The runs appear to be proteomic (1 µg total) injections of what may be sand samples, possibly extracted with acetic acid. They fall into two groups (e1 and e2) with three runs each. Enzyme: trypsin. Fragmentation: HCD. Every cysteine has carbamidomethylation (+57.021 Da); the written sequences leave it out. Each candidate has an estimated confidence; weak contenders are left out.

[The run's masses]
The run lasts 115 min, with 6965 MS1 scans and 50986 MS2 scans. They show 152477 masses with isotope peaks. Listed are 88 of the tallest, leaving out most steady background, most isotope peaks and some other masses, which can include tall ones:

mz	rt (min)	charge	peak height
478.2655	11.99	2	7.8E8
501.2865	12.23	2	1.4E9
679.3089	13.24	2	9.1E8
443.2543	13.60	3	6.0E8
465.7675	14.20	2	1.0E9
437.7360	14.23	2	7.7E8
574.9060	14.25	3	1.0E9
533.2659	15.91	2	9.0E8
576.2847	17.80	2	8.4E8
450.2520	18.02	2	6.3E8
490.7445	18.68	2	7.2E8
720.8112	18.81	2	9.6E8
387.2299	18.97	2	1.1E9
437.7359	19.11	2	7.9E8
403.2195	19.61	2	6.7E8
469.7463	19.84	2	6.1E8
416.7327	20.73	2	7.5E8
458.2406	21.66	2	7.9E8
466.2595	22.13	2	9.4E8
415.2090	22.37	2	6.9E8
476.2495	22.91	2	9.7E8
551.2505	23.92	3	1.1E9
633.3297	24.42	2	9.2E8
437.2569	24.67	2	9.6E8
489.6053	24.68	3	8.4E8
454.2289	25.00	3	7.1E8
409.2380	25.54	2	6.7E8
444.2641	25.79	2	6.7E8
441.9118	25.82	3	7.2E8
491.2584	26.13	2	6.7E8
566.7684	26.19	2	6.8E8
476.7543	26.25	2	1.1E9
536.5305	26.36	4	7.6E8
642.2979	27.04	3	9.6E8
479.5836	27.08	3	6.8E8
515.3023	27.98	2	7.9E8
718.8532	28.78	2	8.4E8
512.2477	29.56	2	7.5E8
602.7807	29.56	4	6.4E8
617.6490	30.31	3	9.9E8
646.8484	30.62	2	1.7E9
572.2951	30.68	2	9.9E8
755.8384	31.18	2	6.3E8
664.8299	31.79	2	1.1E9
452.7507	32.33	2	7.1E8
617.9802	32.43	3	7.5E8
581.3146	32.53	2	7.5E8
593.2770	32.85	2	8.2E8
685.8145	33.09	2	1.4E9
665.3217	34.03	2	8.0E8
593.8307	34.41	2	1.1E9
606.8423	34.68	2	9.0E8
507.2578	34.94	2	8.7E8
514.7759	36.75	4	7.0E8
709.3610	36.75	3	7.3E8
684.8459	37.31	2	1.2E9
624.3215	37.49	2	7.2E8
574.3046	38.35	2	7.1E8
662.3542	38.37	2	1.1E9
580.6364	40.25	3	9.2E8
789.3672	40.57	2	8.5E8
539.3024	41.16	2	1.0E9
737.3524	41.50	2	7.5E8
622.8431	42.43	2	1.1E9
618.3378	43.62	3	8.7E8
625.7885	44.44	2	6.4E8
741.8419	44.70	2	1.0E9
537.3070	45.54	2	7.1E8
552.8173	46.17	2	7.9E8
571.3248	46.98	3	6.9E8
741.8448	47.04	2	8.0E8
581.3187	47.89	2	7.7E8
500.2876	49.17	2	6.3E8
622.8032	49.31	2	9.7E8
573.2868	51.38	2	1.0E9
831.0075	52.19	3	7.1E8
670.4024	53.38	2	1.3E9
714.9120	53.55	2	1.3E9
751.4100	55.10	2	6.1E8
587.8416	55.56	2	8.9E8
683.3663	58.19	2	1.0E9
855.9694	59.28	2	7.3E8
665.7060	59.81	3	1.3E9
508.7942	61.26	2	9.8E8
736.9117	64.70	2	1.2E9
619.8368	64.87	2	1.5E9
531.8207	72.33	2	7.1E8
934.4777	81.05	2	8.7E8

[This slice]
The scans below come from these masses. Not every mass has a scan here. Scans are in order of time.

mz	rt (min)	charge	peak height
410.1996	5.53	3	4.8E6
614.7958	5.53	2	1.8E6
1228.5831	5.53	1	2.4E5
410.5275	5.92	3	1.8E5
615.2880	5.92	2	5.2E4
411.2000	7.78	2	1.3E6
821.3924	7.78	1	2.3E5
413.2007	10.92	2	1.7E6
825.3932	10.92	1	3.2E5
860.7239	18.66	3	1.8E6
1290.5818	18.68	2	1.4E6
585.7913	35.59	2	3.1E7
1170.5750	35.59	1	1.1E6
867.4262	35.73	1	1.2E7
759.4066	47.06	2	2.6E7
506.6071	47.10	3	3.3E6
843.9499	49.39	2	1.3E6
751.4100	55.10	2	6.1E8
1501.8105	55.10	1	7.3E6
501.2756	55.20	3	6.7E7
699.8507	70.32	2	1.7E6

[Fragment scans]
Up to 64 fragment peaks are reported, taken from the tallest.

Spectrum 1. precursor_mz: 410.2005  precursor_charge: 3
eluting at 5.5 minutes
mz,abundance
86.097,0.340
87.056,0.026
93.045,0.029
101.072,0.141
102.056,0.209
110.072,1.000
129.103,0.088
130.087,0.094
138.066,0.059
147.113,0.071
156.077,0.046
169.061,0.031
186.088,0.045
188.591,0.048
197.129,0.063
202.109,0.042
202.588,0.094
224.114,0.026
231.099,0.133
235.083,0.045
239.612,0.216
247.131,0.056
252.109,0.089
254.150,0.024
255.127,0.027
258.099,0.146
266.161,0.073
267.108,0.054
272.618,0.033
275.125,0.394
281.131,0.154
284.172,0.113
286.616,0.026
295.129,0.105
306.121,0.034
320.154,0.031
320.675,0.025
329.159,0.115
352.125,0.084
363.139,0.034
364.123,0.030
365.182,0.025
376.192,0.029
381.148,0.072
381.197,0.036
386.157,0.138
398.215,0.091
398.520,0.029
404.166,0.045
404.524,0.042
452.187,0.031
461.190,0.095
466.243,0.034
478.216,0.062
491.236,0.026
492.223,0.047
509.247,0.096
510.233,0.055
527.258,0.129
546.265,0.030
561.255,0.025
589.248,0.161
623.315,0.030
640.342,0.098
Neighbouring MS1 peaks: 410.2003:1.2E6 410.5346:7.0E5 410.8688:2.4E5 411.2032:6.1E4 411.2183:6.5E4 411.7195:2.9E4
Sequences that fit:
#1 HHEGQLENHK [99%]
Ions assigned:
| m/z | ion |
|---|---|
| 86.097 | Imm-L/I |
| 87.056 | Imm-N |
| 101.072 | Imm-Q |
| 102.056 | Imm-E |
| 110.072 | Imm-H |
| 129.103 | y1-H2O |
| 130.087 | y1-NH3 |
| 138.066 | b2²⁺ |
| 147.113 | y1 |
| 186.088 | int(GQ) |
| 202.588 | b3²⁺ |
| 224.114 | int(NH-CO) |
| 231.099 | b4²⁺ |
| 247.131 | a2 |
| 252.109 | int(NH) |
| 255.127 | y4-H2O²⁺ |
| 266.161 | y2-H2O |
| 267.108 | int(HE) |
| 275.125 | b2 |
| 284.172 | y2 |
| 286.616 | b5-NH3²⁺ |
| 295.129 | b5²⁺ |
| 320.675 | y5²⁺ |
| 376.192 | y6-NH3²⁺ |
| 386.157 | b3-H2O |
| 398.215 | y3 |
| 404.166 | b3 |
| 404.524 | p-NH3³⁺ |
| 452.187 | int(HEGQ) |
| 461.190 | b4 |
| 509.247 | y4-H2O |
| 510.233 | y4-NH3 |
| 527.258 | y4 |
| 546.265 | y9²⁺ |
| 561.255 | a5 |
| 589.248 | b5 |
| 623.315 | y5-NH3 |
| 640.342 | y5 |

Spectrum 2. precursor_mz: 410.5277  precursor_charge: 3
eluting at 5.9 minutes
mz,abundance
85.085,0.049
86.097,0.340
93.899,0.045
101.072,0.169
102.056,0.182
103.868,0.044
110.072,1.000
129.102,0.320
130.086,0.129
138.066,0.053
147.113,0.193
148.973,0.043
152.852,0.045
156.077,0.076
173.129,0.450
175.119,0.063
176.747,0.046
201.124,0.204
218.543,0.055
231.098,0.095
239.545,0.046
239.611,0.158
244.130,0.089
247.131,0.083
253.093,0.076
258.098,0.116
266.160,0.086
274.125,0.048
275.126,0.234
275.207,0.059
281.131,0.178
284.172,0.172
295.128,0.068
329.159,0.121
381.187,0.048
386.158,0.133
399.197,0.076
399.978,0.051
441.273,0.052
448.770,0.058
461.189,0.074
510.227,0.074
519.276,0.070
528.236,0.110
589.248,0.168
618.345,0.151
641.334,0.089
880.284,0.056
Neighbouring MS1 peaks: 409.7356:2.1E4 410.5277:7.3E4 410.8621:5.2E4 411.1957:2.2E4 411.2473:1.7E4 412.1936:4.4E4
Relative to scan 1, the neutral mass is about 0.98 Da heavier. Recurring here: that scan's b2, b2²⁺, b4, b4²⁺, b5, b5²⁺, y1 and y2. Moved by the same mass: that scan's y3 to 399.197, y4 to 528.236.
Sequences that fit:
#1 HHEGQLEN(+0.98)HK [99%]
Ions assigned:
| m/z | ion |
|---|---|
| 86.097 | Imm-L/I |
| 101.072 | Imm-Q |
| 102.056 | Imm-E |
| 110.072 | Imm-H |
| 129.102 | y1-H2O |
| 130.086 | y1-NH3 |
| 138.066 | b2²⁺ |
| 147.113 | y1 |
| 231.098 | b4²⁺ |
| 247.131 | a2 |
| 253.093 | int(N(+0.98)H) |
| 266.160 | y2-H2O |
| 275.126 | b2 |
| 284.172 | y2 |
| 295.128 | b5²⁺ |
| 381.187 | y3-H2O |
| 386.158 | b3-H2O |
| 399.197 | y3 |
| 461.189 | b4 |
| 510.227 | y4-H2O |
| 528.236 | y4 |
| 589.248 | b5 |

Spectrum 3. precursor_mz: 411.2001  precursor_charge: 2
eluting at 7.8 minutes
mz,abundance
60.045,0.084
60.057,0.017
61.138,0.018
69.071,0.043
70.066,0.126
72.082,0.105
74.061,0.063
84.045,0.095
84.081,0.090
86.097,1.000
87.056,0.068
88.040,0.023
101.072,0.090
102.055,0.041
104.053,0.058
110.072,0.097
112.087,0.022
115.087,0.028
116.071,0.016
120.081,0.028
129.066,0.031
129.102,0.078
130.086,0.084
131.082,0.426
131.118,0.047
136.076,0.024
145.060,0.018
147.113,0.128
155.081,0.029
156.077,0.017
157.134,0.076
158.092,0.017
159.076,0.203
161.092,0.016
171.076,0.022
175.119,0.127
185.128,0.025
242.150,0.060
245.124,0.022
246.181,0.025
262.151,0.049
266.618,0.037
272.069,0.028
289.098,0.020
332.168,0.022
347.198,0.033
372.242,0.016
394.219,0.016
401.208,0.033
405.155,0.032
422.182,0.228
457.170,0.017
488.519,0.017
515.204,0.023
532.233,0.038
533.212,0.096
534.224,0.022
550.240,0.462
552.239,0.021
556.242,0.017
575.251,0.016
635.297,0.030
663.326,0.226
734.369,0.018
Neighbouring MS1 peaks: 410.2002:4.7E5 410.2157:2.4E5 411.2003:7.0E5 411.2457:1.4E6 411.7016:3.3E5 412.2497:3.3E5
Sequences that fit:
#1 SAIQCSR [99%]
Ions assigned:
| m/z | ion |
|---|---|
| 60.045 | a1 |
| 84.045 | Imm-Q-NH3 |
| 86.097 | Imm-L/I |
| 101.072 | Imm-Q |
| 112.087 | Imm-R-NH3 |
| 131.082 | a2 |
| 157.134 | int(AI-CO) |
| 158.092 | y1-NH3 |
| 159.076 | b2 |
| 175.119 | y1 |
| 185.128 | int(AI) |
| 242.150 | int(IQ) |
| 245.124 | y2-NH3 |
| 262.151 | y2 |
| 266.618 | y4-H2O²⁺ |
| 289.098 | int(QC) |
| 332.168 | y5²⁺ |
| 405.155 | y3-NH3 |
| 422.182 | y3 |
| 532.233 | y4-H2O |
| 533.212 | y4-NH3 |
| 550.240 | y4 |
| 663.326 | y5 |
| 734.369 | y6 |

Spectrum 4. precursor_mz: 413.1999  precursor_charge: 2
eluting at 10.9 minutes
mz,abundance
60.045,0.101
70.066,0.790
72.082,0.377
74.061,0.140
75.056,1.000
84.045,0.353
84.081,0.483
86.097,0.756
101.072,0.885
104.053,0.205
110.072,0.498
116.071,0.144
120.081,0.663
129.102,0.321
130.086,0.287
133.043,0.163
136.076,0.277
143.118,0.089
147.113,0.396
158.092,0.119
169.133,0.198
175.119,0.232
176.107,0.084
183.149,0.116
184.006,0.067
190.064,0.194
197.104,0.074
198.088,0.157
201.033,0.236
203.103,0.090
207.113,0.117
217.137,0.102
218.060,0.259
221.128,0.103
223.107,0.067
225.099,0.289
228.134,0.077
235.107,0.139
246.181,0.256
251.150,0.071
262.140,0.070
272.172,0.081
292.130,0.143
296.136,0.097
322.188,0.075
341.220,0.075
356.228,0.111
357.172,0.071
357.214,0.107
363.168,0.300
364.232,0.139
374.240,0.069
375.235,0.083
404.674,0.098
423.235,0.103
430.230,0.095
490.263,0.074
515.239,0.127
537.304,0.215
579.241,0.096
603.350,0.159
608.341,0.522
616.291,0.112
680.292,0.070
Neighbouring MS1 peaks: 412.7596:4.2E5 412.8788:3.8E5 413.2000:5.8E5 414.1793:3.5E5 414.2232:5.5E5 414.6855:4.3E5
Sequences that fit:
#1 GCAYQVK [99%]
Ions assigned:
| m/z | ion |
|---|---|
| 72.082 | Imm-V |
| 84.045 | Imm-Q-NH3 |
| 84.081 | Imm-K-NH3 |
| 101.072 | Imm-Q |
| 129.102 | y1-H2O |
| 130.086 | y1-NH3 |
| 133.043 | Imm-C(cam) |
| 136.076 | Imm-Y |
| 147.113 | y1 |
| 190.064 | a2 |
| 218.060 | b2 |
| 246.181 | y2 |
| 356.228 | y3-H2O |
| 357.214 | y3-NH3 |
| 363.168 | int(AYQ) |
| 374.240 | y3 |
| 537.304 | y4 |
| 608.341 | y5 |

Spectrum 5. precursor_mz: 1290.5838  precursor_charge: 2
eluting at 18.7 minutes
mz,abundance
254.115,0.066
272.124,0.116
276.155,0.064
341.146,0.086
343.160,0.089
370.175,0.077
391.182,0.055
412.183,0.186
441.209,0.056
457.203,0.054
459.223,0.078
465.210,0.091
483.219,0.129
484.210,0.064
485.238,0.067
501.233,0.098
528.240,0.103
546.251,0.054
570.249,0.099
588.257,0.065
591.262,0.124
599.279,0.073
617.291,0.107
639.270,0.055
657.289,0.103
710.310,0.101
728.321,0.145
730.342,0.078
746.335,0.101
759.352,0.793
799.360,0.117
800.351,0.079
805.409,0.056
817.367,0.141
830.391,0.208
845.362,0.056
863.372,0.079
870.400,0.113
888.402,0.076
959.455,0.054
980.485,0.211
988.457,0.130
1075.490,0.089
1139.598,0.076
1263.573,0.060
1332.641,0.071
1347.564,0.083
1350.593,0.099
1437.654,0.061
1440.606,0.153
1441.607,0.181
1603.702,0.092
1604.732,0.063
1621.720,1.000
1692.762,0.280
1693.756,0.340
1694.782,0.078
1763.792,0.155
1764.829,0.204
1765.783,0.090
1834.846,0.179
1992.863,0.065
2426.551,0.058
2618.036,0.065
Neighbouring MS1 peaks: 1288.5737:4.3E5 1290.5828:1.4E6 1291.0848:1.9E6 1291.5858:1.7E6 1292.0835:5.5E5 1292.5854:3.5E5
Sequences that fit:
#1 EAAASASSAAAAPSSSSTSGTAPAAEDEK [99%]
Ions assigned:
| m/z | ion |
|---|---|
| 254.115 | b3-H2O |
| 272.124 | b3 |
| 276.155 | y2 |
| 343.160 | b4 |
| 391.182 | y3 |
| 412.183 | b5-H2O |
| 483.219 | b6-H2O |
| 501.233 | b6 |
| 570.249 | b7-H2O |
| 588.257 | b7 |
| 591.262 | y5 |
| 657.289 | b8-H2O |
| 710.310 | y15-H2O²⁺ |
| 728.321 | b9-H2O |
| 746.335 | b9 |
| 759.352 | y7 |
| 799.360 | b10-H2O |
| 817.367 | b10 |
| 830.391 | y8 |
| 870.400 | b11-H2O |
| 888.402 | b11 |
| 959.455 | b12 |
| 988.457 | y10 |
| 1075.490 | y11 |
| 1263.573 | y13 |
| 1350.593 | y14 |
| 1437.654 | y15 |
| 1603.702 | y17-H2O |
| 1621.720 | y17 |
| 1692.762 | y18 |
| 1693.756 | y18 iso1 |
| 1763.792 | y19 |
| 1834.846 | y20 |

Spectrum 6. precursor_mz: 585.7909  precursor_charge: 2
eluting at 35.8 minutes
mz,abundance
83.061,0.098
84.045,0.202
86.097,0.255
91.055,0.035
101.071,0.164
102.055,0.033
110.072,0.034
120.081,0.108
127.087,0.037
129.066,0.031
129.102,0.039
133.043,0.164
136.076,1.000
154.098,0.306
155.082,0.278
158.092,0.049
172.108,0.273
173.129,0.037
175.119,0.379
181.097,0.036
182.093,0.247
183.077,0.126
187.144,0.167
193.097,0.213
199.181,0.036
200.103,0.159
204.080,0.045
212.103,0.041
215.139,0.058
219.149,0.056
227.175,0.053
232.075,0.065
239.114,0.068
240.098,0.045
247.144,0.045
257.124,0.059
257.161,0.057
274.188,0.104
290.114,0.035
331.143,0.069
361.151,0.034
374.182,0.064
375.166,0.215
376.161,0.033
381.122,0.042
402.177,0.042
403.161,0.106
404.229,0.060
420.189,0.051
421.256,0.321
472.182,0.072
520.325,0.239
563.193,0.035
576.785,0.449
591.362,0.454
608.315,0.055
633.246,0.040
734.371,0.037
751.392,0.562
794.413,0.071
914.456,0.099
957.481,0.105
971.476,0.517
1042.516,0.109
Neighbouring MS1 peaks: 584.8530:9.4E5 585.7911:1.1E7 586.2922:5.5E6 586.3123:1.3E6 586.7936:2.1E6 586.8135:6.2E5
Sequences that fit:
#1 QAGYCAVFVR [99%]
Ions assigned:
| m/z | ion |
|---|---|
| 84.045 | Imm-Q-NH3 |
| 101.071 | a1 |
| 120.081 | Imm-F |
| 129.066 | int(AG) |
| 133.043 | Imm-C(cam) |
| 136.076 | Imm-Y |
| 158.092 | y1-NH3 |
| 172.108 | a2 |
| 175.119 | y1 |
| 182.093 | b2-H2O |
| 183.077 | b2-NH3 |
| 200.103 | b2 |
| 204.080 | int(CA-CO) |
| 219.149 | int(VF-CO) |
| 232.075 | int(CA) |
| 239.114 | b3-H2O |
| 240.098 | b3-NH3 |
| 247.144 | int(VF) |
| 257.124 | b3 |
| 257.161 | y2-NH3 |
| 274.188 | y2 |
| 331.143 | int(CAV) |
| 381.122 | int(GYC) |
| 402.177 | b4-H2O |
| 403.161 | b4-NH3 |
| 404.229 | y3-NH3 |
| 420.189 | b4 |
| 421.256 | y3 |
| 520.325 | y4 |
| 563.193 | b5-NH3 |
| 576.785 | p-H2O²⁺ |
| 591.362 | y5 |
| 633.246 | b6-H2O |
| 734.371 | y6-NH3 |
| 751.392 | y6 |
| 914.456 | y7 |
| 971.476 | y8 |
| 1042.516 | y9 |

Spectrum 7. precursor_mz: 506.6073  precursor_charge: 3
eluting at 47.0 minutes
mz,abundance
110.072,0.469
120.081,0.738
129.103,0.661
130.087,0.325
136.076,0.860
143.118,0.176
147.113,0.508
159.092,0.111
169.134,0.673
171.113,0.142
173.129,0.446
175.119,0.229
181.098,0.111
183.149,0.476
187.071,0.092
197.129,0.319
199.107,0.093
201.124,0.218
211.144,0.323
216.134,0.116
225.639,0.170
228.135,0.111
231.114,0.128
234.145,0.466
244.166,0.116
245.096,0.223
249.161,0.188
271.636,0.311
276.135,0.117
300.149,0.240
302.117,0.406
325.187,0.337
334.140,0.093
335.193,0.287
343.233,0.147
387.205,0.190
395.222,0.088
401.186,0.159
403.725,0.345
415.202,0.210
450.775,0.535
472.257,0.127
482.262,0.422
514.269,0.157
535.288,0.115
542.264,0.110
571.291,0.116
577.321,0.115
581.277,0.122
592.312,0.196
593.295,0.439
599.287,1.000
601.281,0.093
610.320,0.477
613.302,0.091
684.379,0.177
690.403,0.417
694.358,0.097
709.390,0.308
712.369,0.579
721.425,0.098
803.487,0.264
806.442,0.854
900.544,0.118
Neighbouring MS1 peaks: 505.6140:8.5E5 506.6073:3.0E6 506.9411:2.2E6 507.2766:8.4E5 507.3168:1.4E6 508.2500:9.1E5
Sequences that fit:
#1 VPTPM(+15.99)GLPVQFTSK [98%]
Ions assigned:
| m/z | ion |
|---|---|
| 120.081 | Imm-F |
| 129.103 | y1-H2O |
| 130.087 | y1-NH3 |
| 143.118 | int(GL-CO) |
| 147.113 | y1 |
| 169.134 | a2 |
| 171.113 | int(GL) |
| 181.098 | int(PT-H2O) |
| 197.129 | b2 |
| 199.107 | int(PT) |
| 216.134 | y2-H2O |
| 228.135 | int(VQ) |
| 234.145 | y2 |
| 245.096 | int(PM(+15.99)) |
| 276.135 | int(QF) |
| 302.117 | int(PM(+15.99)G) |
| 325.187 | int(PVQ) |
| 335.193 | y3 |
| 403.725 | y7²⁺ |
| 415.202 | int(PM(+15.99)GL) |
| 472.257 | int(PVQF) |
| 482.262 | y4 |
| 514.269 | a5 |
| 535.288 | b6-CH4SO |
| 542.264 | b5 |
| 571.291 | a6 |
| 581.277 | b6-H2O |
| 592.312 | y5-H2O |
| 593.295 | y5-NH3 |
| 599.287 | b6 |
| 610.320 | y5 |
| 613.302 | int(PTPM(+15.99)GL) |
| 684.379 | a7 |
| 694.358 | b7-H2O |
| 709.390 | y6 |
| 712.369 | b7 |
| 806.442 | y7 |
Further peaks fit a co-eluting peptide: LPIIETLSK (2+), giving b2 211.144, y5 577.321, y6 690.403, y7 803.487, y8 900.544

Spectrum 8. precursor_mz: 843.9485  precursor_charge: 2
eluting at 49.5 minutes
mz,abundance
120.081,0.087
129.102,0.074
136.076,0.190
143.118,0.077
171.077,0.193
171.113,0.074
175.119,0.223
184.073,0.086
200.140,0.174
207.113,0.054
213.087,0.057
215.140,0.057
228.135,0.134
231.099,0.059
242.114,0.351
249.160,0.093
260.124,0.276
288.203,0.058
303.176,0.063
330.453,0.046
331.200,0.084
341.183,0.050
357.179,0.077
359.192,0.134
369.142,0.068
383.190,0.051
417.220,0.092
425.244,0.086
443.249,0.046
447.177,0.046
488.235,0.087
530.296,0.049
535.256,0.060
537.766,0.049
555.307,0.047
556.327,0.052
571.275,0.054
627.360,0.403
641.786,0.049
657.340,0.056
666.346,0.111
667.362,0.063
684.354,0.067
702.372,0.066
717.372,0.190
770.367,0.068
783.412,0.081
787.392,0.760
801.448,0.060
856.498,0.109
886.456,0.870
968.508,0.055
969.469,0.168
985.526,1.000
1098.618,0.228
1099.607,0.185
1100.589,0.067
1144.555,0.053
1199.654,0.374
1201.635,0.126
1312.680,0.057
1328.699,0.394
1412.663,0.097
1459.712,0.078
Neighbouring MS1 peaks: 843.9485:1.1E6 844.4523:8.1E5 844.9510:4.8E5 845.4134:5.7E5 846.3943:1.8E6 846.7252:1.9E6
Sequences that fit:
#1 STAVETLVVCPLNQR [99%]
Ions assigned:
| m/z | ion |
|---|---|
| 143.118 | int(AV-CO) |
| 171.077 | b2-H2O |
| 171.113 | int(AV) |
| 175.119 | y1 |
| 200.140 | int(LN-CO) |
| 213.087 | int(ET-H2O) |
| 215.140 | int(TL) |
| 228.135 | int(LN) |
| 231.099 | int(ET) |
| 242.114 | b3-H2O |
| 260.124 | b3 |
| 303.176 | y2 |
| 331.200 | a4 |
| 341.183 | b4-H2O |
| 359.192 | b4 |
| 417.220 | y3 |
| 443.249 | int(VETL) |
| 488.235 | b5 |
| 571.275 | b6-H2O |
| 627.360 | y5 |
| 684.354 | b7-H2O |
| 702.372 | b7 |
| 770.367 | y6-NH3 |
| 787.392 | y6 |
| 886.456 | y7 |
| 968.508 | y8-NH3 |
| 985.526 | y8 |
| 1098.618 | y9 |
| 1199.654 | y10 |
| 1328.699 | y11 |

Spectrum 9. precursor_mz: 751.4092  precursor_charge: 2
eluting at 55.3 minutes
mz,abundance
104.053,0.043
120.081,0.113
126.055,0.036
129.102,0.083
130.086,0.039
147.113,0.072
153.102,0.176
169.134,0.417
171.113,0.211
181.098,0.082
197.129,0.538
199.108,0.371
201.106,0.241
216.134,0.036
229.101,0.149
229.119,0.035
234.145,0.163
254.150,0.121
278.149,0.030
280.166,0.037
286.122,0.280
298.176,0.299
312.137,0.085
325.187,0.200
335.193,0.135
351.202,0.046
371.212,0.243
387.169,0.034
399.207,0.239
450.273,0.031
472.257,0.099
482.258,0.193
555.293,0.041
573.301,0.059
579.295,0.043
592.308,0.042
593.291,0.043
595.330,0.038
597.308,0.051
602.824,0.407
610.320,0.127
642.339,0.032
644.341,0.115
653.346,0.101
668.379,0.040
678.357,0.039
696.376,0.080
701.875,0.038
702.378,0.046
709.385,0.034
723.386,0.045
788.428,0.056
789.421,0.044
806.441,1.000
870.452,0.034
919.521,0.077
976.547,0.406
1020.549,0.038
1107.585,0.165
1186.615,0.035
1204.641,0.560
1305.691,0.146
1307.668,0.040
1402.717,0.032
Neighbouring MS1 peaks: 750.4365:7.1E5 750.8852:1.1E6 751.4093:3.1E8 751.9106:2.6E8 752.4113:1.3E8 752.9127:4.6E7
Against scan 7, the neutral mass is about 16.00 Da lighter. Shared peaks include that scan's b2, y1, y2, y3, y4, y5, y6 and y7. Shifted by that mass: that scan's b7 to 696.376.
Sequences that fit:
#1 VPTPMGLPVQFTSK [99%]
Ions assigned:
| m/z | ion |
|---|---|
| 104.053 | Imm-M |
| 120.081 | Imm-F |
| 129.102 | y1-H2O |
| 130.086 | y1-NH3 |
| 147.113 | y1 |
| 169.134 | a2 |
| 171.113 | int(GL) |
| 181.098 | int(PT-H2O) |
| 197.129 | b2 |
| 199.108 | int(PT) |
| 201.106 | int(PM-CO) |
| 216.134 | y2-H2O |
| 229.101 | int(PM) |
| 234.145 | y2 |
| 280.166 | b3-H2O |
| 286.122 | int(PMG) |
| 298.176 | b3 |
| 325.187 | int(PVQ) |
| 335.193 | y3 |
| 387.169 | int(TPMG) |
| 399.207 | int(PMGL) |
| 472.257 | int(PVQF) |
| 482.258 | y4 |
| 573.301 | int(PVQFT) |
| 592.308 | y5-H2O |
| 593.291 | y5-NH3 |
| 595.330 | int(PMGLPV) |
| 597.308 | int(PTPMGL) |
| 602.824 | y11²⁺ |
| 610.320 | y5 |
| 644.341 | y12-H2O²⁺ |
| 653.346 | y12²⁺ |
| 668.379 | a7 |
| 696.376 | b7 |
| 701.875 | y13²⁺ |
| 702.378 | y13²⁺ iso1 |
| 709.385 | y6 |
| 788.428 | y7-H2O |
| 789.421 | y7-NH3 |
| 806.441 | y7 |
| 919.521 | y8 |
| 976.547 | y9 |
| 1020.549 | b10 |
| 1107.585 | y10 |
| 1204.641 | y11 |
| 1305.691 | y12 |

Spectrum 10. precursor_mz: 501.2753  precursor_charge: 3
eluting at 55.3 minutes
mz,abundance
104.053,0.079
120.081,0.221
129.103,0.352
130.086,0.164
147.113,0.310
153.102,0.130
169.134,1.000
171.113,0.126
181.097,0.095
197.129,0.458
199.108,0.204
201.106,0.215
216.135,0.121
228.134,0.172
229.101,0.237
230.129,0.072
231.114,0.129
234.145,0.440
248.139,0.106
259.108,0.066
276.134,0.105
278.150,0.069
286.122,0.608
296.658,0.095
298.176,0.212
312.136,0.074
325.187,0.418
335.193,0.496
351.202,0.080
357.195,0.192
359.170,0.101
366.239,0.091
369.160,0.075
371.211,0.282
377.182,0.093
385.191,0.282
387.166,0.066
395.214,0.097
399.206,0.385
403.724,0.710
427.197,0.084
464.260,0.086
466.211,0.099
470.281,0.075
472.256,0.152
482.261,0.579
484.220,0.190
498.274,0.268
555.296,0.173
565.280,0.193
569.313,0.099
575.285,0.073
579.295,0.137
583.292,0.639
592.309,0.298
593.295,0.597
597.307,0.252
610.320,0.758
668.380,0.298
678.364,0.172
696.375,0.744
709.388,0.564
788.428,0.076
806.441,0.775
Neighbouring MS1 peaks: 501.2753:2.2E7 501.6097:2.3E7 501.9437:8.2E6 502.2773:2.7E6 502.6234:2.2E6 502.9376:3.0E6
Same neutral mass as scan 9, at another charge and at about the same time. Shared peaks include scan 9's b7, y1, y2, y3, y4, y5, y6 and y7.
Sequences that fit:
#1 VPTPMGLPVQFTSK [99%]
Ions assigned:
| m/z | ion |
|---|---|
| 104.053 | Imm-M |
| 120.081 | Imm-F |
| 129.103 | y1-H2O |
| 130.086 | y1-NH3 |
| 147.113 | y1 |
| 169.134 | a2 |
| 171.113 | int(GL) |
| 181.097 | int(PT-H2O) |
| 197.129 | b2 |
| 199.108 | int(PT) |
| 201.106 | int(PM-CO) |
| 216.135 | y2-H2O |
| 228.134 | int(VQ) |
| 229.101 | int(PM) |
| 234.145 | y2 |
| 248.139 | int(QF-CO) |
| 276.134 | int(QF) |
| 286.122 | int(PMG) |
| 296.658 | y5-H2O²⁺ |
| 298.176 | b3 |
| 325.187 | int(PVQ) |
| 335.193 | y3 |
| 359.170 | int(QFT-H2O) |
| 377.182 | int(QFT) |
| 395.214 | y7-NH3²⁺ |
| 399.206 | int(PMGL) |
| 403.724 | y7²⁺ |
| 472.256 | int(PVQF) |
| 482.261 | y4 |
| 484.220 | int(PTPMG) |
| 555.296 | a6 |
| 565.280 | b6-H2O |
| 583.292 | b6 |
| 592.309 | y5-H2O |
| 593.295 | y5-NH3 |
| 597.307 | int(PTPMGL) |
| 610.320 | y5 |
| 668.380 | a7 |
| 678.364 | b7-H2O |
| 696.375 | b7 |
| 709.388 | y6 |
| 788.428 | y7-H2O |
| 806.441 | y7 |

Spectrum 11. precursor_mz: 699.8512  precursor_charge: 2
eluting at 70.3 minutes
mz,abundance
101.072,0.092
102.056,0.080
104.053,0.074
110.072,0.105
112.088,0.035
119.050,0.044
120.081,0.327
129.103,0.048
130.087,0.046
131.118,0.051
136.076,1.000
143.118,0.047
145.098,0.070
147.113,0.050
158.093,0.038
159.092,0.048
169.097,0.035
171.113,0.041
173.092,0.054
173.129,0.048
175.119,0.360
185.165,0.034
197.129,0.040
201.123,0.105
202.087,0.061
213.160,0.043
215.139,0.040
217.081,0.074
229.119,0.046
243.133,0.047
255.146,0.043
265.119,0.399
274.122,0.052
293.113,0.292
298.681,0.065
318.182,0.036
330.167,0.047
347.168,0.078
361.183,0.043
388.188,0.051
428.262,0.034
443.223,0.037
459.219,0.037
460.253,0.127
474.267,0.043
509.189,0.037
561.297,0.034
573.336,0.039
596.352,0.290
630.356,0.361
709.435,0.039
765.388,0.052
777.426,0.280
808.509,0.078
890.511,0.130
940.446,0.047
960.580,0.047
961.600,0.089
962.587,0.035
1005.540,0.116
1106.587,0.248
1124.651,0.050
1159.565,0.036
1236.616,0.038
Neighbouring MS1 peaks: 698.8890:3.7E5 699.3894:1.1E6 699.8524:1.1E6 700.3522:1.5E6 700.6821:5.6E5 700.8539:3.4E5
Sequences that fit:
#1 YETDLFGILGDR [99%]
Ions assigned:
| m/z | ion |
|---|---|
| 102.056 | Imm-E |
| 112.088 | Imm-R-NH3 |
| 120.081 | Imm-F |
| 136.076 | Imm-Y |
| 143.118 | int(GI-CO) |
| 158.093 | y1-NH3 |
| 171.113 | int(GI) |
| 175.119 | y1 |
| 201.123 | int(DL-CO) |
| 217.081 | int(TD) |
| 229.119 | int(DL) |
| 265.119 | a2 |
| 293.113 | b2 |
| 318.182 | int(LFG) |
| 330.167 | int(TDL) |
| 347.168 | y3 |
| 443.223 | y4-NH3 |
| 460.253 | y4 |
| 509.189 | b4 |
| 573.336 | y5 |
| 630.356 | y6 |
| 777.426 | y7 |
| 890.511 | y8 |
| 1005.540 | y9 |
| 1106.587 | y10 |

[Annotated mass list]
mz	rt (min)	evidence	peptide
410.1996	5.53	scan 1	HHEGQLENHK
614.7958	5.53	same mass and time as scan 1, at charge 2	HHEGQLENHK
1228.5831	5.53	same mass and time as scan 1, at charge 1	HHEGQLENHK
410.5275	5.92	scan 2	HHEGQLEN(+0.98)HK
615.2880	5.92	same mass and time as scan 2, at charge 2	HHEGQLEN(+0.98)HK
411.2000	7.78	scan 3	SAIQCSR
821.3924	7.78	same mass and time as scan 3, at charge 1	SAIQCSR
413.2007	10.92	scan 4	GCAYQVK
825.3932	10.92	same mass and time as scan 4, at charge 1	GCAYQVK
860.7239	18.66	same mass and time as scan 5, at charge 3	EAAASASSAAAAPSSSSTSGTAPAAEDEK
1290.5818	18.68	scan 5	EAAASASSAAAAPSSSSTSGTAPAAEDEK
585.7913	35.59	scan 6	QAGYCAVFVR
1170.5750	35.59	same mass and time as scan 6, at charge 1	QAGYCAVFVR
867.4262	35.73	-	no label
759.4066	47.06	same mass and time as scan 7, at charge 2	VPTPM(+15.99)GLPVQFTSK
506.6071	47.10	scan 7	VPTPM(+15.99)GLPVQFTSK
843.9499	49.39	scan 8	STAVETLVVCPLNQR
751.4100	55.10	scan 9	VPTPMGLPVQFTSK
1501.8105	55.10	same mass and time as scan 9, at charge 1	VPTPMGLPVQFTSK
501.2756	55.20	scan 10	VPTPMGLPVQFTSK
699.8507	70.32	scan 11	YETDLFGILGDR